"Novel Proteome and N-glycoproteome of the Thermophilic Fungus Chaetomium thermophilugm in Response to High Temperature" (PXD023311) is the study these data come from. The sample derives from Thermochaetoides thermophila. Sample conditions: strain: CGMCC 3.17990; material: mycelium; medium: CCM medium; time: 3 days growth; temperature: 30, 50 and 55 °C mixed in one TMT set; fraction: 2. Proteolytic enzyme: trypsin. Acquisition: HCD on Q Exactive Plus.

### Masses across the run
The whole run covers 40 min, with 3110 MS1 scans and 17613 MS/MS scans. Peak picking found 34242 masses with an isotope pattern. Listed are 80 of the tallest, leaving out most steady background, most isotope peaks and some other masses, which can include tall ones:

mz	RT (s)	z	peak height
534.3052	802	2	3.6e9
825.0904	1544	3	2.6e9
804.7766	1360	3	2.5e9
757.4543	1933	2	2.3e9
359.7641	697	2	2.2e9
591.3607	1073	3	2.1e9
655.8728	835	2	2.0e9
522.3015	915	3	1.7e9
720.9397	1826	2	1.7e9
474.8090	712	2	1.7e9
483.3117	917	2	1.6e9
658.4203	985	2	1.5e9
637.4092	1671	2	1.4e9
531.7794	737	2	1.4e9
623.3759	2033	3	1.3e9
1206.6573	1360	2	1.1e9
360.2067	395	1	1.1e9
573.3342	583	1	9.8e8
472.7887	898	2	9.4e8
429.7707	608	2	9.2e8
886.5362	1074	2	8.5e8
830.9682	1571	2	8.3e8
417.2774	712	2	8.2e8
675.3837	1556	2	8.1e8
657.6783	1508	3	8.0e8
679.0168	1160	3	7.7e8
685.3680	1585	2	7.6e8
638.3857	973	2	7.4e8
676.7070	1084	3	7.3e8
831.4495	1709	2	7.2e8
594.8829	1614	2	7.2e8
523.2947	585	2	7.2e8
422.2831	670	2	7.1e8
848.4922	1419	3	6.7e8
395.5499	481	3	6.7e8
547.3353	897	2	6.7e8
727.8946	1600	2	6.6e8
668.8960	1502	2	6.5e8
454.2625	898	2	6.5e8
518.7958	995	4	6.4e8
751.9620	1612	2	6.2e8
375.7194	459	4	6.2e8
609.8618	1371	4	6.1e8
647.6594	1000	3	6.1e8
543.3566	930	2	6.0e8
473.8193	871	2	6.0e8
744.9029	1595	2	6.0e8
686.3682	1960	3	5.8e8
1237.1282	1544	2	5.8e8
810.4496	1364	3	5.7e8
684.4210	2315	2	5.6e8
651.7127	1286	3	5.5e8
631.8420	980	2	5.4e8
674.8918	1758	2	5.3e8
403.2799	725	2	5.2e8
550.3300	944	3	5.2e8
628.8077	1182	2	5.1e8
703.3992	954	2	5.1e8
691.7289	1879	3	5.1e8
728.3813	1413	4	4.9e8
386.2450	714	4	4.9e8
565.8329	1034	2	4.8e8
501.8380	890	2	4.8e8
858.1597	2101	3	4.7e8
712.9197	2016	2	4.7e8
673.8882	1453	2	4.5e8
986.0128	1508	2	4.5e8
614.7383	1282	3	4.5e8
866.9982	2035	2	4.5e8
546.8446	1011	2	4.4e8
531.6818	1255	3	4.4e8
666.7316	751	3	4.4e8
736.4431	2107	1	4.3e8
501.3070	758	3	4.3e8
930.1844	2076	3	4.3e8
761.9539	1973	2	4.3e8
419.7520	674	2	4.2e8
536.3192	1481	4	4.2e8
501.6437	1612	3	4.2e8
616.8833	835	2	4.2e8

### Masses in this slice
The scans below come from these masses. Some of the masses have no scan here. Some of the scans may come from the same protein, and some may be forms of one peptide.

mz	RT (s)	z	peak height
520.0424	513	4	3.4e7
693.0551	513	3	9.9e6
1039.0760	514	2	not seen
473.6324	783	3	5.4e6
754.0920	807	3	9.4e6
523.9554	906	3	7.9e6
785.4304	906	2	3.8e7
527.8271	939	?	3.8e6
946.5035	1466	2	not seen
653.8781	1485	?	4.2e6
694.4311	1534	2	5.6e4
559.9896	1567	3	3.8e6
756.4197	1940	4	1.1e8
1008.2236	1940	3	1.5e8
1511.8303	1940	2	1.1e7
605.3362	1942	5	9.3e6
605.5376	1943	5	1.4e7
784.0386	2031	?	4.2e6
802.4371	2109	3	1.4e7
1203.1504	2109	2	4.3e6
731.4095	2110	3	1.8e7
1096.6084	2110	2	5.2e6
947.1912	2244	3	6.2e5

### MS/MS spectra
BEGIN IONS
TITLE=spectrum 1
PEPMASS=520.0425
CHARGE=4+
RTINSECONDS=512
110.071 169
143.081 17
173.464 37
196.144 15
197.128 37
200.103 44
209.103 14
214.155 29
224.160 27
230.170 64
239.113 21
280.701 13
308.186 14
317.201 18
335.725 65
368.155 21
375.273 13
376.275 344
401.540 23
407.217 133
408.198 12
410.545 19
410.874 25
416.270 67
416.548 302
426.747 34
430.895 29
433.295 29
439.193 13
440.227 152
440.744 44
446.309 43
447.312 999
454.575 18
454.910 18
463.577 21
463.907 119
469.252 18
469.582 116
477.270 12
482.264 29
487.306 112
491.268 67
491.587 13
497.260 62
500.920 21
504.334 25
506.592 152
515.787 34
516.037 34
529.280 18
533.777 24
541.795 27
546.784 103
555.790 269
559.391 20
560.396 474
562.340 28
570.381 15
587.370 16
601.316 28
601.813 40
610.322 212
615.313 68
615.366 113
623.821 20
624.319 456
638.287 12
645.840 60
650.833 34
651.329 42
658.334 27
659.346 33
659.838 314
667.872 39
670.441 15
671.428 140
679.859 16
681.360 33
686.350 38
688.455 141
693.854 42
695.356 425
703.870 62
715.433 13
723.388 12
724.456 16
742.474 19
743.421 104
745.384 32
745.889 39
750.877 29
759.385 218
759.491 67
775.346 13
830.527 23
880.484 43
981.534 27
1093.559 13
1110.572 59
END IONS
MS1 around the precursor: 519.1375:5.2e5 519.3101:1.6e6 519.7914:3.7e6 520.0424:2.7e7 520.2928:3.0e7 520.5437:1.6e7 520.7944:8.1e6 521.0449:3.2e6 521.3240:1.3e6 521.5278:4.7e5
Proposed peptide: [TMT6plex]-SVAQQHTEHAAQIAK[TMT6plex] 99%
Annotated peaks: 110.071 [imm. H], 143.081 [AA internal], 200.103 [AQ internal], 209.103 [HA internal], 224.160 [y(2)++], 230.170 [tag ion], 239.113 [HT internal], 280.701 [y(3)++], 317.201 [b(1)], 368.155 [HTE internal], 376.275 [y(1)], 408.198 [HAAQ internal], 416.270 [b(2)], 416.548 [b(9)+++], 439.193 [TEHA internal], 440.227 [b(10)+++], 440.744 [b(6)++], 447.312 [y(2)], 463.907 [b(11)+++], 482.264 [b(7)-H2O++], 487.306 [b(3)], 491.268 [b(7)++], 506.592 [b(12)+++], 515.787 [p-NH3++++], 516.037 [p-NH3++++ 13C], 546.784 [b(8)-H2O++], 555.790 [b(8)++], 560.396 [y(3)], 587.370 [a(4)], 615.313 [b(9)-H2O++], 615.366 [b(4)], 624.319 [b(9)++], 650.833 [b(10)-H2O++], 651.329 [b(10)-NH3++], 659.838 [b(10)++], 667.872 [y(10)++], 670.441 [y(4)-H2O], 671.428 [y(4)-NH3], 686.350 [b(11)-H2O++], 688.455 [y(4)], 695.356 [b(11)++], 715.433 [a(5)], 723.388 [y(11)-NH3++], 743.421 [b(5)], 750.877 [b(12)-NH3++], 759.385 [b(12)++], 759.491 [y(5)], 830.527 [y(6)], 880.484 [b(6)], 981.534 [b(7)], 1110.572 [b(8)]

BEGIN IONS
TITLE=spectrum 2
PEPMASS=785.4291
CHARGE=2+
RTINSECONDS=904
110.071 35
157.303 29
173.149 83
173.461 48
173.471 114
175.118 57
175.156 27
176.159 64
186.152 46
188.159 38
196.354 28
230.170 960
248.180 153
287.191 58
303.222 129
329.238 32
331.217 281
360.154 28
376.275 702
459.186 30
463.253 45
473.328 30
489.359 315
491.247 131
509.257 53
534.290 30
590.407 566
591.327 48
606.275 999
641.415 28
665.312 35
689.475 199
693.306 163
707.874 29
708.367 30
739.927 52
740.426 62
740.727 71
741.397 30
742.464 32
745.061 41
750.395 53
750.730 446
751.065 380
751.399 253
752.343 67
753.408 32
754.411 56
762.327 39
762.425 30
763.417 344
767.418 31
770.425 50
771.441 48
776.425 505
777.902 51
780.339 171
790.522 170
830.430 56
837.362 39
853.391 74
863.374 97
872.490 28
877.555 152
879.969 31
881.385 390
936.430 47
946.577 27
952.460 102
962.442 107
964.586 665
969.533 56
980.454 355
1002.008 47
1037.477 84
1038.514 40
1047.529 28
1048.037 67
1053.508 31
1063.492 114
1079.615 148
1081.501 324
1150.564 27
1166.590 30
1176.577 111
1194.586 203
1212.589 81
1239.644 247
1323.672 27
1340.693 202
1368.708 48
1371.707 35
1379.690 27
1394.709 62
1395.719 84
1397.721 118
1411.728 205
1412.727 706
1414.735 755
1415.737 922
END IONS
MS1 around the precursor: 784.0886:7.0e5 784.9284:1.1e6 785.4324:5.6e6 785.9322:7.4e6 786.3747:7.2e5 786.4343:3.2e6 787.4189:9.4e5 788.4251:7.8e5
Proposed peptide: [TMT6plex]-TC[Carbamidomethyl]DSSTVTLK[TMT6plex] 99%
Annotated peaks: 230.170 [tag ion], 303.222 [a(1)], 331.217 [b(1)], 376.275 [y(1)], 463.253 [a(2)], 489.359 [y(2)], 491.247 [b(2)], 590.407 [y(3)], 606.275 [b(3)], 665.312 [a(4)], 689.475 [y(4)], 693.306 [b(4)], 752.343 [a(5)], 762.327 [b(5)-H2O], 776.425 [p-H2O++], 780.339 [b(5)], 790.522 [y(5)], 853.391 [a(6)], 863.374 [b(6)-H2O], 877.555 [y(6)], 881.385 [b(6)], 946.577 [y(7)-H2O], 952.460 [a(7)], 962.442 [b(7)-H2O], 964.586 [y(7)], 980.454 [b(7)], 1053.508 [a(8)], 1063.492 [b(8)-H2O], 1079.615 [y(8)], 1081.501 [b(8)], 1166.590 [a(9)], 1176.577 [b(9)-H2O], 1194.586 [b(9)], 1239.644 [y(9)]

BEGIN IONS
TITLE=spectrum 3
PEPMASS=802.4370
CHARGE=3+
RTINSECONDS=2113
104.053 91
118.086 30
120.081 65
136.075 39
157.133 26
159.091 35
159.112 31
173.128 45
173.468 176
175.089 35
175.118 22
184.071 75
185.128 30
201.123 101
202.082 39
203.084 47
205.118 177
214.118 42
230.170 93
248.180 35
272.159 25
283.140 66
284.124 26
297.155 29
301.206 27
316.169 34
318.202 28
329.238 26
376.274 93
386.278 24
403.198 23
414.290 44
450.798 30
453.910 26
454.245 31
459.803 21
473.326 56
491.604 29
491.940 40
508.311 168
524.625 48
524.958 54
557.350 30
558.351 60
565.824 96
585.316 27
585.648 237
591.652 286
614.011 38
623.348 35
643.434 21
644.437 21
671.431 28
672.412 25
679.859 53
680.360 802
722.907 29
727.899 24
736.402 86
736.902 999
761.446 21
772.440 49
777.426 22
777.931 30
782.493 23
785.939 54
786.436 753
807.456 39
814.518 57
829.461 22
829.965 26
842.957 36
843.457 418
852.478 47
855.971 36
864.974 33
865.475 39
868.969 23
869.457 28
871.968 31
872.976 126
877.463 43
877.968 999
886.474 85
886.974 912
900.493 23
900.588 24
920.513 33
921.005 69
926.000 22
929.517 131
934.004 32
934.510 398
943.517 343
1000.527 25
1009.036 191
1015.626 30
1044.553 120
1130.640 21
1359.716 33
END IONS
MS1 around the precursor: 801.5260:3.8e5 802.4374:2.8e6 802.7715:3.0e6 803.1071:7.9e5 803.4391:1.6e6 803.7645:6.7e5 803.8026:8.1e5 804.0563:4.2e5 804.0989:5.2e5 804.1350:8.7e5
Proposed peptide: [TMT6plex]-ALK[TMT6plex]EN[Deamidated]DNDIVNSIMALSV 99%
Annotated peaks: 104.053 [imm. M], 118.086 [y(1)], 157.133 [AL-CO internal], 173.128 [SI-CO internal], 175.089 [MA-CO internal], 184.071 [NS-H2O internal], 185.128 [AL internal], 201.123 [SI internal], 202.082 [NS internal], 203.084 [MA internal], 205.118 [y(2)], 214.118 [VN internal], 230.170 [tag ion], 272.159 [ALS internal], 301.206 [b(1)], 316.169 [IMA internal], 318.202 [y(3)], 386.278 [b(3)++], 403.198 [SIMA internal], 414.290 [b(2)], 450.798 [b(4)++], 508.311 [b(5)++], 565.824 [b(6)++], 680.360 [b(8)++], 727.899 [b(9)-H2O++], 736.902 [b(9)++], 777.426 [b(10)-H2O++], 777.931 [b(10)-H2O++ 13C], 786.436 [b(10)++], 843.457 [b(11)++], 877.968 [b(12)-H2O++], 886.974 [b(12)++], 900.588 [b(4)], 934.510 [b(13)-H2O++], 943.517 [b(13)++], 1000.527 [b(14)-NH3++], 1009.036 [b(14)++], 1044.553 [b(15)++], 1130.640 [b(6)], 1359.716 [b(8)]

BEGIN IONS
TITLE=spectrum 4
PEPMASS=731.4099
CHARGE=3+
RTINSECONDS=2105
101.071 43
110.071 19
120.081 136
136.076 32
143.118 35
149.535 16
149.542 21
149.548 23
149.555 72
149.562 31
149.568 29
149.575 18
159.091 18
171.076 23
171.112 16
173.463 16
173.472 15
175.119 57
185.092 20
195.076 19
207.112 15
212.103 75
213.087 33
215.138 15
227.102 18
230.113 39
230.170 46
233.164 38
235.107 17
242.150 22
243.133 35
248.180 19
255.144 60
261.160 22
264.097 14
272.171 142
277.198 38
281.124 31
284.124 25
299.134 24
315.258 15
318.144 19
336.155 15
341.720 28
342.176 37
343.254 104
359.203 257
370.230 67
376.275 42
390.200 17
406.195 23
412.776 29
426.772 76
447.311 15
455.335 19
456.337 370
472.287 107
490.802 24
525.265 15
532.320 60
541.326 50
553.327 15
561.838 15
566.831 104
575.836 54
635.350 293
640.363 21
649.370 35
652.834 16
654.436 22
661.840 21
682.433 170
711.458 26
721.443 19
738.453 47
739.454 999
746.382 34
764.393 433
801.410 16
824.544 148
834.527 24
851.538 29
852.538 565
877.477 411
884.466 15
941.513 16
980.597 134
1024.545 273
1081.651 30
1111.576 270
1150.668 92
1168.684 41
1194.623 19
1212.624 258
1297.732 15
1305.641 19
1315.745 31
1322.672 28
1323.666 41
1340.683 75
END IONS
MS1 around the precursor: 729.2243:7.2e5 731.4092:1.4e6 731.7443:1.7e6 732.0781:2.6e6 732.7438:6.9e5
Proposed peptide: [TMT6plex]-ILPEGIQTSFIEYLSPR 99%
Annotated peaks: 101.071 [imm. Q], 120.081 [imm. F], 136.076 [imm. Y], 143.118 [GI-CO internal], 171.112 [GI internal], 175.119 [y(1)], 185.092 [SP internal], 207.112 [SF-CO internal], 212.103 [QT-H2O internal], 215.138 [IE-CO internal], 227.102 [PE internal], 230.113 [QT internal], 230.170 [tag ion], 233.164 [FI-CO internal], 235.107 [SF internal], 242.150 [IQ internal], 243.133 [IE internal], 255.144 [y(2)-NH3], 261.160 [FI internal], 272.171 [y(2)], 284.124 [PEG internal], 315.258 [a(1)], 318.144 [TSF-H2O internal], 336.155 [TSF internal], 342.176 [y(3)-NH3], 343.254 [b(1)], 359.203 [y(3)], 390.200 [FIE internal], 406.195 [IEY internal], 456.337 [b(2)], 472.287 [y(4)], 525.265 [PEGIQ internal], 635.350 [y(5)], 654.436 [a(4)], 661.840 [y(11)-H2O++], 682.433 [b(4)], 711.458 [a(5)], 721.443 [b(5)-H2O], 739.454 [b(5)], 746.382 [y(6)-H2O], 764.393 [y(6)], 824.544 [a(6)], 834.527 [b(6)-H2O], 852.538 [b(6)], 877.477 [y(7)], 980.597 [b(7)], 1024.545 [y(8)], 1081.651 [b(8)], 1111.576 [y(9)], 1150.668 [b(9)-H2O], 1168.684 [b(9)], 1194.623 [y(10)-H2O], 1212.624 [y(10)], 1297.732 [b(10)-H2O], 1315.745 [b(10)], 1322.672 [y(11)-H2O], 1323.666 [y(11)-NH3], 1340.683 [y(11)]

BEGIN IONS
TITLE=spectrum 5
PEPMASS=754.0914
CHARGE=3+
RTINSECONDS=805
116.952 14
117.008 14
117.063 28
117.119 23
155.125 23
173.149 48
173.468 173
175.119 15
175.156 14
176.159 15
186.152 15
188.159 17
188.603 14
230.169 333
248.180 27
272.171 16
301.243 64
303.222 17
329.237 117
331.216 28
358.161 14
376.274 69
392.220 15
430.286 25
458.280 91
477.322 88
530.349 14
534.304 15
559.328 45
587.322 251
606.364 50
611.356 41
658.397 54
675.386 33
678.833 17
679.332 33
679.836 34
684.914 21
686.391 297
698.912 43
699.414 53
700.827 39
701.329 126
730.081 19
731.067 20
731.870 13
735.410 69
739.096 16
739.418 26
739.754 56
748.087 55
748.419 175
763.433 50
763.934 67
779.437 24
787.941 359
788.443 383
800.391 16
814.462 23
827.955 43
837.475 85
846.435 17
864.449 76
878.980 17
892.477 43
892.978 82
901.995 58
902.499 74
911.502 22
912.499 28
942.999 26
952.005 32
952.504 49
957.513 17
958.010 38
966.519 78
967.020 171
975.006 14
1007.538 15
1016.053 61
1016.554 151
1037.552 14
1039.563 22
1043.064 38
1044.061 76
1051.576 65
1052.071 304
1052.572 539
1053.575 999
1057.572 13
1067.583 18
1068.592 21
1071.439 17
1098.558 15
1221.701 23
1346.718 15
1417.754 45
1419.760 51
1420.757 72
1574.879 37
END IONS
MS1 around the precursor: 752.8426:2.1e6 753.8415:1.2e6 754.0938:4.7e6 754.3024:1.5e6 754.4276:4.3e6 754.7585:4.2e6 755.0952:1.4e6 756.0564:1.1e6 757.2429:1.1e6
Proposed peptide: [TMT6plex]-VEEVPQQK[TMT6plex]EEETK[TMT6plex] 99%
Annotated peaks: 230.169 [tag ion], 301.243 [a(1)], 329.237 [b(1)], 358.161 [EEV internal], 376.274 [y(1)], 430.286 [a(2)], 458.280 [b(2)], 477.322 [y(2)], 559.328 [a(3)], 587.322 [b(3)], 606.364 [y(3)], 611.356 [y(6)++], 658.397 [a(4)], 675.386 [y(7)++], 686.391 [b(4)], 698.912 [b(8)++], 699.414 [b(8)++ 13C], 735.410 [y(4)], 739.418 [y(8)++], 748.087 [p-H2O+++], 748.419 [p-NH3+++], 763.433 [b(9)++], 763.934 [b(9)++ 13C], 787.941 [y(9)++], 788.443 [y(9)++ 13C], 827.955 [b(10)++], 837.475 [y(10)++], 846.435 [y(5)-H2O], 864.449 [y(5)], 892.477 [b(11)++], 892.978 [b(11)++ 13C], 901.995 [y(11)++], 902.499 [y(11)++ 13C], 911.502 [b(6)], 942.999 [b(12)++], 957.513 [y(12)-H2O++], 958.010 [y(12)-NH3++], 966.519 [y(12)++], 967.020 [y(12)++ 13C], 1039.563 [b(7)], 1221.701 [y(6)], 1574.879 [y(9)]

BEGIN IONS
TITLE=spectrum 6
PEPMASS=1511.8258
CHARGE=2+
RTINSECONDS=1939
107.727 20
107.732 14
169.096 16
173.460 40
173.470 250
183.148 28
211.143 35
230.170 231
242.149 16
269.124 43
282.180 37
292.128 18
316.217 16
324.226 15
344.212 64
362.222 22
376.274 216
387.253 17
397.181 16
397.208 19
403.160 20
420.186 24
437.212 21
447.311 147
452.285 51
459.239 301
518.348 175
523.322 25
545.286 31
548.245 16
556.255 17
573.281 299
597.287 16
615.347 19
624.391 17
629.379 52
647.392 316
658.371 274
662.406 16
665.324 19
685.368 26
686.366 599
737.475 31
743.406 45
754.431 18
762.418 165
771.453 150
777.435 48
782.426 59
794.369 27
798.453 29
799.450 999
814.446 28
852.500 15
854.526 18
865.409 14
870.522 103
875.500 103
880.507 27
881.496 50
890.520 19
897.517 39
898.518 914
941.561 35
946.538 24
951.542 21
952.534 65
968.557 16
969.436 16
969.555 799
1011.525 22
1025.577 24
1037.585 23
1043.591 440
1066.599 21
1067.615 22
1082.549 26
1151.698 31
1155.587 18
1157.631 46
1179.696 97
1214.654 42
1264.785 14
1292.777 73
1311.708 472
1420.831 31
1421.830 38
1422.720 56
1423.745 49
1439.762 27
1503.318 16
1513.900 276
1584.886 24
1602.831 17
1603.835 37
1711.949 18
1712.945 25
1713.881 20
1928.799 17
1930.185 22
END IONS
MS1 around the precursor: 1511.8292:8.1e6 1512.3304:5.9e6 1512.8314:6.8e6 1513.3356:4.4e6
Proposed peptide: [TMT6plex]-NDNLLVAPLIQYQPGNPALDEAAK[TMT6plex] 99%
Annotated peaks: 169.096 [AP internal], 183.148 [PL-CO internal], 211.143 [PL internal], 230.170 [tag ion], 242.149 [IQ internal], 269.124 [PGN internal], 282.180 [APL internal], 292.128 [QY internal], 316.217 [a(1)], 324.226 [PLI internal], 344.212 [b(1)], 376.274 [y(1)], 397.181 [QPGN internal], 397.208 [PALD internal], 420.186 [QYQ internal], 437.212 [PGNPA internal], 447.311 [y(2)], 452.285 [PLIQ internal], 459.239 [b(2)], 518.348 [y(3)], 545.286 [a(3)], 556.255 [b(3)-NH3], 573.281 [b(3)], 597.287 [PALDEA internal], 615.347 [PLIQY internal], 629.379 [y(4)-H2O], 647.392 [y(4)], 658.371 [a(4)], 686.366 [b(4)], 743.406 [PLIQYQ internal], 762.418 [y(5)], 771.453 [a(5)], 782.426 [b(5)-NH3], 799.450 [b(5)], 870.522 [a(6)], 875.500 [y(6)], 880.507 [b(6)-H2O], 881.496 [b(6)-NH3], 898.518 [b(6)], 941.561 [a(7)], 946.538 [y(7)], 951.542 [b(7)-H2O], 952.534 [b(7)-NH3], 969.555 [b(7)], 1025.577 [y(8)-H2O], 1043.591 [y(8)], 1066.599 [b(8)], 1151.698 [a(9)], 1157.631 [y(9)], 1179.696 [b(9)], 1214.654 [y(10)], 1264.785 [a(10)], 1292.777 [b(10)], 1311.708 [y(11)], 1420.831 [b(11)], 1421.830 [b(11) 13C], 1439.762 [y(12)], 1503.318 [p-NH3++], 1602.831 [y(13)], 1711.949 [b(13)], 1712.945 [b(13) 13C]

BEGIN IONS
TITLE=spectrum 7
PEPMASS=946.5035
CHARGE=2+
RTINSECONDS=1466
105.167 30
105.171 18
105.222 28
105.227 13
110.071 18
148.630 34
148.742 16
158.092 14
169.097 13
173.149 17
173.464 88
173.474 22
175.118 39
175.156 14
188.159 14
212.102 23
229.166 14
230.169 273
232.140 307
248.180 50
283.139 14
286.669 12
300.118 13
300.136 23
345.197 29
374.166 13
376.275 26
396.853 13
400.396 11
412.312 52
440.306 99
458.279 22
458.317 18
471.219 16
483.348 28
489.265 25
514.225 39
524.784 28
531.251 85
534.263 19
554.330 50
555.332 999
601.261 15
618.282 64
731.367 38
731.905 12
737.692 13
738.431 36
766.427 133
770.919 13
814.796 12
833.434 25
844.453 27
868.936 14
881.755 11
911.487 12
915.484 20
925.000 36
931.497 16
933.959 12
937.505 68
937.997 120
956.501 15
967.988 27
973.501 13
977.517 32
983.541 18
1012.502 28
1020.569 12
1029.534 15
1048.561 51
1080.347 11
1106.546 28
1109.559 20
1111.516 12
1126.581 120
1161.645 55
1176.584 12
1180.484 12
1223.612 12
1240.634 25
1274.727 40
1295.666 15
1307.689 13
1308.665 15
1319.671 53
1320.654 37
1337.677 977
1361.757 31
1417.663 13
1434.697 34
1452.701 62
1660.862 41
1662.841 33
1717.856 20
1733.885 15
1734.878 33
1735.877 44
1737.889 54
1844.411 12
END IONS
Proposed peptide: [TMT6plex]-PLDPNPNALLSPSDGR 99%
Annotated peaks: 158.092 [y(1)-NH3], 175.118 [y(1)], 212.102 [PN internal], 230.169 [tag ion], 232.140 [y(2)], 283.139 [PNA internal], 300.118 [PSD internal], 412.312 [a(2)], 440.306 [b(2)], 514.225 [y(5)-NH3], 531.251 [y(5)], 555.332 [b(3)], 601.261 [y(6)-NH3], 618.282 [y(6)], 731.367 [y(7)], 738.431 [a(5)], 766.427 [b(5)], 844.453 [y(8)], 915.484 [y(9)], 937.505 [p-H2O++], 937.997 [p-NH3++], 977.517 [b(7)], 1012.502 [y(10)-NH3], 1020.569 [a(8)], 1029.534 [y(10)], 1048.561 [b(8)], 1109.559 [y(11)-NH3], 1126.581 [y(11)], 1161.645 [b(9)], 1240.634 [y(12)], 1274.727 [b(10)], 1319.671 [y(13)-H2O], 1320.654 [y(13)-NH3], 1337.677 [y(13)], 1361.757 [b(11)], 1434.697 [y(14)-H2O], 1452.701 [y(14)], 1660.862 [b(14)]

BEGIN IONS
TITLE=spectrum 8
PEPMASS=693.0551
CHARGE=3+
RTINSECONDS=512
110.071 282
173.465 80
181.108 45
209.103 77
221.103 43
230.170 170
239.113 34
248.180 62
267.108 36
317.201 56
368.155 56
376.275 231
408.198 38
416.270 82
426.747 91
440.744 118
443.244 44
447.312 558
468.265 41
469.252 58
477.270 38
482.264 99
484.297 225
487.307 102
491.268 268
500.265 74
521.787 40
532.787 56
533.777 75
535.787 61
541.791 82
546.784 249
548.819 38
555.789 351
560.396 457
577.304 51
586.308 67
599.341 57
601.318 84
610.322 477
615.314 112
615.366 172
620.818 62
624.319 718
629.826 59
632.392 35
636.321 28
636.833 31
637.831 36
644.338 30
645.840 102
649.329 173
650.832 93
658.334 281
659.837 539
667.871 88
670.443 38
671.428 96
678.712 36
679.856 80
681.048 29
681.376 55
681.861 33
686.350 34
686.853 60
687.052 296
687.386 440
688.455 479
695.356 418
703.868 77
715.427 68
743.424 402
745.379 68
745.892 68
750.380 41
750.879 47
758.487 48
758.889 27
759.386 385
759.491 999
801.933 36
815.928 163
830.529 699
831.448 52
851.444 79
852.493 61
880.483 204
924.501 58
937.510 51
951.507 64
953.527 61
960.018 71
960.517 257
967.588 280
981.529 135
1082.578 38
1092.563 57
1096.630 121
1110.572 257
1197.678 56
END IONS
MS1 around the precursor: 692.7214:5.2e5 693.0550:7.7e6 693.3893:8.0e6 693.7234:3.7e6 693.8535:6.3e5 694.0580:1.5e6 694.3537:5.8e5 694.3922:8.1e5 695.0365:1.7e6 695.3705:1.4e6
The same neutral mass as scan 1, at another charge and at about the same time. Recurring here: that scan's b(12)++, y(1), y(2), y(3), y(4), y(5), y(6) and y(10)++.
Proposed peptide: [TMT6plex]-SVAQQHTEHAAQIAK[TMT6plex] 99%
Annotated peaks: 110.071 [imm. H], 181.108 [HA-CO internal], 209.103 [HA internal], 221.103 [HT-H2O internal], 230.170 [tag ion], 239.113 [HT internal], 267.108 [EH internal], 317.201 [b(1)], 368.155 [HTE internal], 376.275 [y(1)], 408.198 [HAAQ internal], 416.270 [b(2)], 440.744 [b(6)++], 447.312 [y(2)], 482.264 [b(7)-H2O++], 484.297 [y(7)++], 487.307 [b(3)], 491.268 [b(7)++], 546.784 [b(8)-H2O++], 548.819 [y(8)++], 555.789 [b(8)++], 560.396 [y(3)], 599.341 [y(9)++], 615.314 [b(9)-H2O++], 615.366 [b(4)], 624.319 [b(9)++], 650.832 [b(10)-H2O++], 659.837 [b(10)++], 667.871 [y(10)++], 670.443 [y(4)-H2O], 671.428 [y(4)-NH3], 686.350 [b(11)-H2O++], 687.052 [p-H2O+++], 687.386 [p-NH3+++], 688.455 [y(4)], 695.356 [b(11)++], 715.427 [a(5)], 743.424 [b(5)], 750.380 [b(12)-H2O++], 750.879 [b(12)-NH3++], 759.386 [b(12)++], 759.491 [y(5)], 815.928 [b(13)++], 830.529 [y(6)], 831.448 [y(13)++], 851.444 [b(14)++], 880.483 [b(6)], 967.588 [y(7)], 981.529 [b(7)], 1082.578 [a(8)], 1092.563 [b(8)-H2O], 1096.630 [y(8)], 1110.572 [b(8)], 1197.678 [y(9)]

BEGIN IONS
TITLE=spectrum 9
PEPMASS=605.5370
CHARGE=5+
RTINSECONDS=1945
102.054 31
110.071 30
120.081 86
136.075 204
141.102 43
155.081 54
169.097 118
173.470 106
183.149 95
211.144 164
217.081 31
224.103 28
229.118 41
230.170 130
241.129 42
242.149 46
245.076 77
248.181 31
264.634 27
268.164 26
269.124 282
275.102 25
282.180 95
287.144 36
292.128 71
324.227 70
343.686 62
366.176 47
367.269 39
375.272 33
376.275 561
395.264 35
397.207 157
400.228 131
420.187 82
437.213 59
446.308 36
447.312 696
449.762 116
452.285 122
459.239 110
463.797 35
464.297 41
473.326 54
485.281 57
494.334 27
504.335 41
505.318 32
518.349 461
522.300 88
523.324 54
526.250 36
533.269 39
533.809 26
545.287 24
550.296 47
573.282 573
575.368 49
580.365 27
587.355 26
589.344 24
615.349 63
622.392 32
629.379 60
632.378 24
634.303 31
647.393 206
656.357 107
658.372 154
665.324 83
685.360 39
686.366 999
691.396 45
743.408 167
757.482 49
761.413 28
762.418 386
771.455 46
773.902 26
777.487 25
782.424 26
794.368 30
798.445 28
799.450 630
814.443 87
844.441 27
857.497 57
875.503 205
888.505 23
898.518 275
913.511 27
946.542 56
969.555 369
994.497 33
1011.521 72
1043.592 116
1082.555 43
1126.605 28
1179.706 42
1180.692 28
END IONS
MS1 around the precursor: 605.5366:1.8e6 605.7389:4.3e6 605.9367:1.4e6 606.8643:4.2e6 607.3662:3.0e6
Proposed peptide: [TMT6plex]-NDNLLVAPLIQYQPGNPALDEAAK[TMT6plex] with an M+1 precursor 95%
Annotated peaks: 102.054 [imm. E], 136.075 [imm. Y], 141.102 [AP-CO internal], 155.081 [PG internal], 169.097 [AP internal], 183.149 [PL-CO internal], 211.144 [PL internal], 217.081 [DE-CO internal], 229.118 [LD internal], 230.170 [tag ion], 242.149 [IQ internal], 245.076 [DE internal], 268.164 [VAP internal], 269.124 [PGN internal], 282.180 [APL internal], 292.128 [QY internal], 324.227 [PLI internal], 366.176 [PGNP internal], 376.275 [y(1)], 395.264 [APLI internal], 397.207 [PALD internal], 420.187 [QYQ internal], 437.213 [PGNPA internal], 447.312 [y(2)], 452.285 [PLIQ internal], 459.239 [b(2)], 518.349 [y(3)], 522.300 [y(8)++], 526.250 [PALDE internal], 533.269 [IQYQ internal], 545.287 [a(3)], 550.296 [PGNPAL internal], 573.282 [b(3)], 615.349 [PLIQY internal], 629.379 [y(4)-H2O], 647.393 [y(4)], 656.357 [y(11)++], 658.372 [a(4)], 686.366 [b(4)], 743.408 [PLIQYQ internal], 762.418 [y(5)], 771.455 [a(5)], 782.424 [b(5)-NH3], 799.450 [b(5)], 857.497 [y(6)-H2O], 875.503 [y(6)], 898.518 [b(6)], 946.542 [y(7)], 969.555 [b(7)], 1043.592 [y(8)]

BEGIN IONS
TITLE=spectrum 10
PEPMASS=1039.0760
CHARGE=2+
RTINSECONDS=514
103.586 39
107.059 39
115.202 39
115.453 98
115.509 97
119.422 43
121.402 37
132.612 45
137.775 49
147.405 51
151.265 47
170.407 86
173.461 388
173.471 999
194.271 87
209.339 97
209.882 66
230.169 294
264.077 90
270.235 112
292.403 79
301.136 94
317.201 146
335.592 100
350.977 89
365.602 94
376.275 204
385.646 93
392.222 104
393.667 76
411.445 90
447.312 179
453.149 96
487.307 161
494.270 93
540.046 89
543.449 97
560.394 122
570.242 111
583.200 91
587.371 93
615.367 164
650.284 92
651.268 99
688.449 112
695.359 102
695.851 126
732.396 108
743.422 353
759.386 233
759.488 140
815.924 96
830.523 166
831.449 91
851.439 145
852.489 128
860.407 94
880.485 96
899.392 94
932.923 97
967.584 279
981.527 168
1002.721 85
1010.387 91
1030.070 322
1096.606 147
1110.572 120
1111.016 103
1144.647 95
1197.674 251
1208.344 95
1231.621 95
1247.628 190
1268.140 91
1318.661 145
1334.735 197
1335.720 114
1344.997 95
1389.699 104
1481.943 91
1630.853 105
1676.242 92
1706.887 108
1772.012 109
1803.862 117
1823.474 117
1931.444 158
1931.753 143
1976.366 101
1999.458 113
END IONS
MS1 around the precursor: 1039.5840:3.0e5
The same neutral mass as scan 1, at another charge and at about the same time. Recurring here: that scan's b(11)++, b(12)++, y(1), y(2), y(3), y(4), y(5) and y(6).
Proposed peptide: [TMT6plex]-SVAQQHTEHAAQIAK[TMT6plex] 99%
Annotated peaks: 230.169 [tag ion], 317.201 [b(1)], 376.275 [y(1)], 447.312 [y(2)], 487.307 [b(3)], 560.394 [y(3)], 587.371 [a(4)], 615.367 [b(4)], 688.449 [y(4)], 695.359 [b(11)++], 743.422 [b(5)], 759.386 [b(12)++], 759.488 [y(5)], 815.924 [b(13)++], 830.523 [y(6)], 831.449 [y(13)++], 851.439 [b(14)++], 852.489 [a(6)], 880.485 [b(6)], 967.584 [y(7)], 981.527 [b(7)], 1030.070 [p-H2O++], 1110.572 [b(8)], 1197.674 [y(9)], 1247.628 [b(9)], 1318.661 [b(10)], 1334.735 [y(10)], 1389.699 [b(11)], 1630.853 [b(13)]

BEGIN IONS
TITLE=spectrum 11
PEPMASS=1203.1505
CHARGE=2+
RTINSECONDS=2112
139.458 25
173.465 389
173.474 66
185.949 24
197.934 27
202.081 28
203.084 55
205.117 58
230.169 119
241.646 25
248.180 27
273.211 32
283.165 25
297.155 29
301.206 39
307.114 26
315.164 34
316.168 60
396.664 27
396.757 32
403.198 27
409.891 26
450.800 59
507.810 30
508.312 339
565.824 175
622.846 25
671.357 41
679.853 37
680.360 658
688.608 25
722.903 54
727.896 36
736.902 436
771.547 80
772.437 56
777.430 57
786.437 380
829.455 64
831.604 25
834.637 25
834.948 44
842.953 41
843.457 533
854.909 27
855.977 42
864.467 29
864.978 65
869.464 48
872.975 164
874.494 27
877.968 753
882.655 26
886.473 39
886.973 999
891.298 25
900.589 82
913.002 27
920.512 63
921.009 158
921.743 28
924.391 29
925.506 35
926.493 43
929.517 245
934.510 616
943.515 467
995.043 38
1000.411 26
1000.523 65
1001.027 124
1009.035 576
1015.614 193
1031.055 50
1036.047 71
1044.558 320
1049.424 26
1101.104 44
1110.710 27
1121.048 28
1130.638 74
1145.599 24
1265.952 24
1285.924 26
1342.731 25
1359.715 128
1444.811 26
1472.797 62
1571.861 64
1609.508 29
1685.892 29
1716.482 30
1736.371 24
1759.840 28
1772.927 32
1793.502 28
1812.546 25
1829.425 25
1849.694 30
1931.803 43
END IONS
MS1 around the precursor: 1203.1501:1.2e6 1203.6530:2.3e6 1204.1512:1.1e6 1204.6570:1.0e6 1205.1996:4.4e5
The same neutral mass as scan 3, in a different charge state and at about the same time. The peaks in common include scan 3's b(9)++, b(10)++, b(11)++, b(12)++, b(13)++, b(14)++, b(15)++ and y(2).
Proposed peptide: [TMT6plex]-ALK[TMT6plex]EN[Deamidated]DNDIVNSIMALSV 99%
Annotated peaks: 202.081 [NS internal], 203.084 [MA internal], 205.117 [y(2)], 230.169 [tag ion], 273.211 [a(1)], 297.155 [NSI-H2O internal], 301.206 [b(1)], 315.164 [NSI internal], 316.168 [IMA internal], 403.198 [SIMA internal], 727.896 [b(9)-H2O++], 736.902 [b(9)++], 771.547 [b(3)], 777.430 [b(10)-H2O++], 786.437 [b(10)++], 834.948 [b(11)-NH3++], 843.457 [b(11)++], 877.968 [b(12)-H2O++], 886.973 [b(12)++], 900.589 [b(4)], 934.510 [b(13)-H2O++], 943.515 [b(13)++], 1000.523 [b(14)-NH3++], 1001.027 [b(14)-NH3++ 13C], 1009.035 [b(14)++], 1015.614 [b(5)], 1036.047 [b(15)-NH3++], 1044.558 [b(15)++], 1101.104 [b(16)++], 1130.638 [b(6)], 1359.715 [b(8)], 1472.797 [b(9)], 1571.861 [b(10)], 1685.892 [b(11)], 1772.927 [b(12)]

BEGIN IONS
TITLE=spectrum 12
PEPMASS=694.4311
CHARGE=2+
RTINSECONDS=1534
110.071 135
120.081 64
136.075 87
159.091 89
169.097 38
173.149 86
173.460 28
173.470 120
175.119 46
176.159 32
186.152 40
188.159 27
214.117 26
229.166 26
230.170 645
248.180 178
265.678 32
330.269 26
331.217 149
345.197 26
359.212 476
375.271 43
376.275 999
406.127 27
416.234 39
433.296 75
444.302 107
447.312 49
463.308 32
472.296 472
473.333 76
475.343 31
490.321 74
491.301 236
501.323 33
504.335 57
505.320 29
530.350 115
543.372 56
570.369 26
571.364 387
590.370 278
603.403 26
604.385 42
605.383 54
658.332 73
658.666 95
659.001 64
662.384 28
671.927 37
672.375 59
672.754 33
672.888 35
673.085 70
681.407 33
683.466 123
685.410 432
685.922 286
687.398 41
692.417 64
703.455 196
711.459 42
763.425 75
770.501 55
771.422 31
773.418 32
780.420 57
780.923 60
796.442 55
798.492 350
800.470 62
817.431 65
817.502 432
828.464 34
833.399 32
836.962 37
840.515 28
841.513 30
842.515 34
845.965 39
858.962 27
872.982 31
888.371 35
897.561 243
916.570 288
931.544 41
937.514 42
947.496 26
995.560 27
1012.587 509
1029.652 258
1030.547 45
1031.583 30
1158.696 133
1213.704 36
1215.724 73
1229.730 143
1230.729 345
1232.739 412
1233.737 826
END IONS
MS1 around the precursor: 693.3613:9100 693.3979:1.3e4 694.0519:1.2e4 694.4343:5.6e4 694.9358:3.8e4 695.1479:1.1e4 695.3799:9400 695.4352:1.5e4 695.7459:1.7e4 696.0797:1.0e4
Proposed peptide: [TMT6plex]-ELVNLVDK[TMT6plex] 99%
Annotated peaks: 214.117 [VN internal], 230.170 [tag ion], 331.217 [a(1)], 359.212 [b(1)], 376.275 [y(1)], 444.302 [a(2)], 472.296 [b(2)], 491.301 [y(2)], 543.372 [a(3)], 571.364 [b(3)], 590.370 [y(3)], 685.410 [b(4)], 685.922 [p-NH3++], 703.455 [y(4)], 770.501 [a(5)], 798.492 [b(5)], 800.470 [y(5)-NH3], 817.502 [y(5)], 897.561 [b(6)], 916.570 [y(6)], 995.560 [b(7)-NH3], 1012.587 [b(7)], 1029.652 [y(7)]

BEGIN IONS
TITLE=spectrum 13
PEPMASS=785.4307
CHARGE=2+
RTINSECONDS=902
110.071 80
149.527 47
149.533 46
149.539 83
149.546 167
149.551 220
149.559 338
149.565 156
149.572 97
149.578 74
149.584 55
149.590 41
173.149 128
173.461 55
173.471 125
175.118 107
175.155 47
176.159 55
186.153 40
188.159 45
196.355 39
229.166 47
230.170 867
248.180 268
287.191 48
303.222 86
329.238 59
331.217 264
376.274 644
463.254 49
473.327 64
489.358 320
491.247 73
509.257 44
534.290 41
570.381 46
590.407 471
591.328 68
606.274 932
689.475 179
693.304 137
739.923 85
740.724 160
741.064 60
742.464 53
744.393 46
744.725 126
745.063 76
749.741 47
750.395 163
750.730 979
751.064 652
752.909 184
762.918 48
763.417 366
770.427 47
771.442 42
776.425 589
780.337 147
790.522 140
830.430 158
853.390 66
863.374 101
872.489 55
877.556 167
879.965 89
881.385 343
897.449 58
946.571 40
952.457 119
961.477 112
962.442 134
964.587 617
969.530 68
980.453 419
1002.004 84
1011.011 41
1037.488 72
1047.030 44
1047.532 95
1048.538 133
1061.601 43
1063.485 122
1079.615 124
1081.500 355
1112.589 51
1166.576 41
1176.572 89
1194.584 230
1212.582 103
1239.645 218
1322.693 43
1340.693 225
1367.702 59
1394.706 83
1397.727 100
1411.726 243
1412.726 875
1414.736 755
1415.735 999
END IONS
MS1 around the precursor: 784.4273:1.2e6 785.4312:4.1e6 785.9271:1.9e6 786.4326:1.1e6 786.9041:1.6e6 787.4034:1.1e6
Same precursor as scan 2 and at about the same time. The peaks in common include that scan's y(2), y(3), y(4), y(5), y(6), y(7), y(8) and y(9).
Proposed peptide: [TMT6plex]-TC[Carbamidomethyl]DSSTVTLK[TMT6plex] 99%
Annotated peaks: 230.170 [tag ion], 303.222 [a(1)], 331.217 [b(1)], 376.274 [y(1)], 463.254 [a(2)], 489.358 [y(2)], 491.247 [b(2)], 590.407 [y(3)], 606.274 [b(3)], 689.475 [y(4)], 693.304 [b(4)], 776.425 [p-H2O++], 780.337 [b(5)], 790.522 [y(5)], 853.390 [a(6)], 863.374 [b(6)-H2O], 877.556 [y(6)], 881.385 [b(6)], 946.571 [y(7)-H2O], 952.457 [a(7)], 962.442 [b(7)-H2O], 964.587 [y(7)], 980.453 [b(7)], 1061.601 [y(8)-H2O], 1063.485 [b(8)-H2O], 1079.615 [y(8)], 1081.500 [b(8)], 1176.572 [b(9)-H2O], 1194.584 [b(9)], 1239.645 [y(9)]

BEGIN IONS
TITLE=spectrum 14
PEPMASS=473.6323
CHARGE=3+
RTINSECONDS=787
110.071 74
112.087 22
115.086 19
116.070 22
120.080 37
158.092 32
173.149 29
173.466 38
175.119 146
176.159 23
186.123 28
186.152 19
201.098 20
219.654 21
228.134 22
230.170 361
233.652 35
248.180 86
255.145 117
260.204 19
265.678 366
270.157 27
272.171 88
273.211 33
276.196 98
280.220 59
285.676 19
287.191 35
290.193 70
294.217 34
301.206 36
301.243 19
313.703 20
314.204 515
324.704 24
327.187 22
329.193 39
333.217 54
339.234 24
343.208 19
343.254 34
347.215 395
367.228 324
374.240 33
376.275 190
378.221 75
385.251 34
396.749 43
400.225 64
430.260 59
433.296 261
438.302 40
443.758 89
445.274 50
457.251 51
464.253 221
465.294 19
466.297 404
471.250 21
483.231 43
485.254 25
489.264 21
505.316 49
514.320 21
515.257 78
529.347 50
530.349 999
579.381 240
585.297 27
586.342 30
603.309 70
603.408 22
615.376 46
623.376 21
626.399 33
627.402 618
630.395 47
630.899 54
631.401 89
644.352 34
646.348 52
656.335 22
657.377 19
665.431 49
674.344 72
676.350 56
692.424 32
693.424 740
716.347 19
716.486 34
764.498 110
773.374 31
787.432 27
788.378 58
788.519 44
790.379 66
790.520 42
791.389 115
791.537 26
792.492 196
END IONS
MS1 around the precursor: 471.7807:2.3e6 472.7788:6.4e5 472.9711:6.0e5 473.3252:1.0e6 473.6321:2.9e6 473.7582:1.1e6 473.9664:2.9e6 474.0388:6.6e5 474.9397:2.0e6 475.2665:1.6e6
Proposed peptide: [TMT6plex]-HVINVPPGK[TMT6plex] 99%
Annotated peaks: 110.071 [imm. H], 228.134 [IN internal], 230.170 [tag ion], 233.652 [b(2)++], 265.678 [y(3)++], 290.193 [b(3)++], 314.204 [y(4)++], 339.234 [a(1)], 347.215 [b(4)++], 367.228 [b(1)], 376.275 [y(1)], 396.749 [b(5)++], 433.296 [y(2)], 438.302 [a(2)], 445.274 [b(6)++], 466.297 [b(2)], 530.349 [y(3)], 579.381 [b(3)], 627.402 [y(4)], 665.431 [a(4)], 693.424 [b(4)], 764.498 [a(5)], 792.492 [b(5)]

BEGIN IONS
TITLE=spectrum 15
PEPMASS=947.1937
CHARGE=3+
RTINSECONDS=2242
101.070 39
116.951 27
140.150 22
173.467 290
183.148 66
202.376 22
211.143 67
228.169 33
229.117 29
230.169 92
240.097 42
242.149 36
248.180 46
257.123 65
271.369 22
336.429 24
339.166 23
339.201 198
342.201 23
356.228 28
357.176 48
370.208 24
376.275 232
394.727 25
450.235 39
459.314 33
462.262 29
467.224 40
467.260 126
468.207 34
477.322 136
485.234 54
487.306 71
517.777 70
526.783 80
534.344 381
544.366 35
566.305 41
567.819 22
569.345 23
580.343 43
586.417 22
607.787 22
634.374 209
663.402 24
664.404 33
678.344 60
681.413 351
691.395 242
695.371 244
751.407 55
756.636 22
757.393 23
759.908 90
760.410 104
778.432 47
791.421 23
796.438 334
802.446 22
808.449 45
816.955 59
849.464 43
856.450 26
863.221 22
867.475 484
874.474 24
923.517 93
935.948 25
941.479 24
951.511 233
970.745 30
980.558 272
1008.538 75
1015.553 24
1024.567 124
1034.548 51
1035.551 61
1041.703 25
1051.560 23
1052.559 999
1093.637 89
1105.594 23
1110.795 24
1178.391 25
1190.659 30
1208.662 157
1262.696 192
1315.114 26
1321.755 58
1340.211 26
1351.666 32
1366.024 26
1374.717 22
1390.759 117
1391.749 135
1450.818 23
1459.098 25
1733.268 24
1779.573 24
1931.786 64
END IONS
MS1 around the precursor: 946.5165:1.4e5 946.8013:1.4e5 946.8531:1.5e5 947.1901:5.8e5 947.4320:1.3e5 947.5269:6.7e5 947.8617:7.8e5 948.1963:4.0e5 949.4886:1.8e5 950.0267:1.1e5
Proposed peptide: [TMT6plex]-GSLFGPYTPLQQLDLLADFGTK[TMT6plex] 99%
Annotated peaks: 101.070 [imm. Q], 183.148 [PL-CO internal], 211.143 [PL internal], 229.117 [LD internal], 230.169 [tag ion], 242.149 [LQ internal], 257.123 [QQ internal], 339.201 [PLQ internal], 342.201 [LDL internal], 357.176 [QLD internal], 370.208 [LQQ internal], 376.275 [y(1)], 459.314 [a(3)], 467.260 [PLQQ internal], 477.322 [y(2)], 485.234 [QQLD internal], 487.306 [b(3)], 534.344 [y(3)], 580.343 [PLQQL internal], 634.374 [b(4)], 663.402 [y(4)-H2O], 681.413 [y(4)], 691.395 [b(5)], 695.371 [PLQQLD internal], 778.432 [y(5)-H2O], 796.438 [y(5)], 849.464 [y(6)-H2O], 867.475 [y(6)], 923.517 [a(7)], 951.511 [b(7)], 980.558 [y(7)], 1024.567 [a(8)], 1034.548 [b(8)-H2O], 1035.551 [b(8)-H2O 13C], 1052.559 [b(8)], 1093.637 [y(8)], 1190.659 [y(9)-H2O], 1208.662 [y(9)], 1262.696 [b(10)], 1321.755 [y(10)], 1390.759 [b(11)]

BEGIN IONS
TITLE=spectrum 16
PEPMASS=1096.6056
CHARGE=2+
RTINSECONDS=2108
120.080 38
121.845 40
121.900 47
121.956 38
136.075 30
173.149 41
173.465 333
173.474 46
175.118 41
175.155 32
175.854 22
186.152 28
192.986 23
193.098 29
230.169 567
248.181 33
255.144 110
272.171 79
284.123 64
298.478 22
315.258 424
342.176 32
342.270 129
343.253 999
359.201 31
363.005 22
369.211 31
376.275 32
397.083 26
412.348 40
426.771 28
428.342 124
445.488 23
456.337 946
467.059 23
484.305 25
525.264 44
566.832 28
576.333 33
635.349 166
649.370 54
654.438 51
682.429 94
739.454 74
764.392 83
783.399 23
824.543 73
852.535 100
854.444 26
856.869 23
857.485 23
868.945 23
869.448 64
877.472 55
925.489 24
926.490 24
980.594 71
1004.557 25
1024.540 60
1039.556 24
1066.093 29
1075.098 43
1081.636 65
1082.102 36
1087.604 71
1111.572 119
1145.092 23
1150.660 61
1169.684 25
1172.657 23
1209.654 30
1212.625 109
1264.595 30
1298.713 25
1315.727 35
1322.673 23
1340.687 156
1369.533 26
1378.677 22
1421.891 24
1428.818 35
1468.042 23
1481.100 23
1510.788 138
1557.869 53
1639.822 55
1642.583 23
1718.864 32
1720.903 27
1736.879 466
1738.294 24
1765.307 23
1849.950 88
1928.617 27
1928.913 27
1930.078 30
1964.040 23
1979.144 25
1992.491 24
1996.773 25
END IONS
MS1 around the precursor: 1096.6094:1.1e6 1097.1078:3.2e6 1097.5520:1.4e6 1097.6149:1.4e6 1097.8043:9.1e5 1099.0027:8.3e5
Same neutral mass as scan 4, in a different charge state and at about the same time. The peaks in common include scan 4's y(3), y(5), y(6), y(7), y(8), y(9), y(10) and y(11).
Proposed peptide: [TMT6plex]-ILPEGIQTSFIEYLSPR 99%
Annotated peaks: 120.080 [imm. F], 136.075 [imm. Y], 175.118 [y(1)], 230.169 [tag ion], 255.144 [y(2)-NH3], 272.171 [y(2)], 284.123 [PEG internal], 315.258 [a(1)], 342.176 [y(3)-NH3], 343.253 [b(1)], 359.201 [y(3)], 428.342 [a(2)], 456.337 [b(2)], 525.264 [PEGIQ internal], 635.349 [y(5)], 654.438 [a(4)], 682.429 [b(4)], 739.454 [b(5)], 764.392 [y(6)], 824.543 [a(6)], 852.535 [b(6)], 868.945 [y(15)++], 877.472 [y(7)], 925.489 [y(16)++], 980.594 [b(7)], 1024.540 [y(8)], 1081.636 [b(8)], 1087.604 [p-H2O++], 1111.572 [y(9)], 1150.660 [b(9)-H2O], 1212.625 [y(10)], 1298.713 [b(10)-NH3], 1315.727 [b(10)], 1322.673 [y(11)-H2O], 1340.687 [y(11)], 1428.818 [b(11)], 1510.788 [y(13)], 1557.869 [b(12)], 1639.822 [y(14)], 1718.864 [y(15)-H2O], 1720.903 [b(13)], 1736.879 [y(15)], 1849.950 [y(16)]

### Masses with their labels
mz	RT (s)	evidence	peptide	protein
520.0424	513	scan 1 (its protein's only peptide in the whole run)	[TMT6plex]-SVAQQHTEHAAQIAK[TMT6plex]	Reticulon-like protein (G0S8M4) (rests on one peptide)
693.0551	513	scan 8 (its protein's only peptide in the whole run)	[TMT6plex]-SVAQQHTEHAAQIAK[TMT6plex]	Reticulon-like protein (G0S8M4) (rests on one peptide)
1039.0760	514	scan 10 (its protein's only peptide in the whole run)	[TMT6plex]-SVAQQHTEHAAQIAK[TMT6plex]	Reticulon-like protein (G0S8M4) (rests on one peptide)
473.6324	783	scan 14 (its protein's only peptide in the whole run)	[TMT6plex]-HVINVPPGK[TMT6plex]	Small ribosomal subunit protein mS41 (G0SFC9) (rests on one peptide)
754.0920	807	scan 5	[TMT6plex]-VEEVPQQK[TMT6plex]EEETK[TMT6plex]	Nascent polypeptide-associated complex subunit alpha (G0S1Q9)
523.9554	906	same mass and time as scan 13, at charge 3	[TMT6plex]-TC[Carbamidomethyl]DSSTVTLK[TMT6plex]	Nifu-like protein (G0RZ94)
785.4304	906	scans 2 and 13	[TMT6plex]-TC[Carbamidomethyl]DSSTVTLK[TMT6plex]	Nifu-like protein (G0RZ94)
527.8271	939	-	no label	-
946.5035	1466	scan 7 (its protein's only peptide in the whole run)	[TMT6plex]-PLDPNPNALLSPSDGR	PSD1 (rests on one peptide)
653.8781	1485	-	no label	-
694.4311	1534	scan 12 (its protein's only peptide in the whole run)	[TMT6plex]-ELVNLVDK[TMT6plex]	Oxidoreductase-like protein (G0S4Y2) (rests on one peptide)
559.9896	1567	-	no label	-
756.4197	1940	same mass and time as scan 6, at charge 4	[TMT6plex]-NDNLLVAPLIQYQPGNPALDEAAK[TMT6plex]	Putative FAD binding protein (G0S9Q6)
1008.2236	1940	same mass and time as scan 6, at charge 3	[TMT6plex]-NDNLLVAPLIQYQPGNPALDEAAK[TMT6plex]	Putative FAD binding protein (G0S9Q6)
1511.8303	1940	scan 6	[TMT6plex]-NDNLLVAPLIQYQPGNPALDEAAK[TMT6plex]	Putative FAD binding protein (G0S9Q6)
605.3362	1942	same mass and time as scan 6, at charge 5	[TMT6plex]-NDNLLVAPLIQYQPGNPALDEAAK[TMT6plex]	Putative FAD binding protein (G0S9Q6)
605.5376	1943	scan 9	[TMT6plex]-NDNLLVAPLIQYQPGNPALDEAAK[TMT6plex] with an M+1 precursor	Putative FAD binding protein (G0S9Q6)
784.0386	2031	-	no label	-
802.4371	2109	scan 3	[TMT6plex]-ALK[TMT6plex]EN[Deamidated]DNDIVNSIMALSV	Nascent polypeptide-associated complex subunit alpha (G0S1Q9)
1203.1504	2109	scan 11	[TMT6plex]-ALK[TMT6plex]EN[Deamidated]DNDIVNSIMALSV	Nascent polypeptide-associated complex subunit alpha (G0S1Q9)
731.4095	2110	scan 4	[TMT6plex]-ILPEGIQTSFIEYLSPR	Nifu-like protein (G0RZ94)
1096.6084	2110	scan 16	[TMT6plex]-ILPEGIQTSFIEYLSPR	Nifu-like protein (G0RZ94)
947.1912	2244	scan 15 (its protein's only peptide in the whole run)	[TMT6plex]-GSLFGPYTPLQQLDLLADFGTK[TMT6plex]	UDENN domain-containing protein (G0S3W3) (rests on one peptide)

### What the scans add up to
- Scans 2, 4, 13 and 16: 2 peptides of Nifu-like protein (CTHT_0002160, G0RZ94, Chaetomium thermophilum). These scans cover residues 93-109 and 261-270 of its 326 residues.
- Scans 3, 5 and 11: 2 peptides of Nascent polypeptide-associated complex subunit alpha (CTHT_0014480, G0S1Q9, Chaetomium thermophilum). These scans cover residues 6-18 and 185-202 of its 202 residues.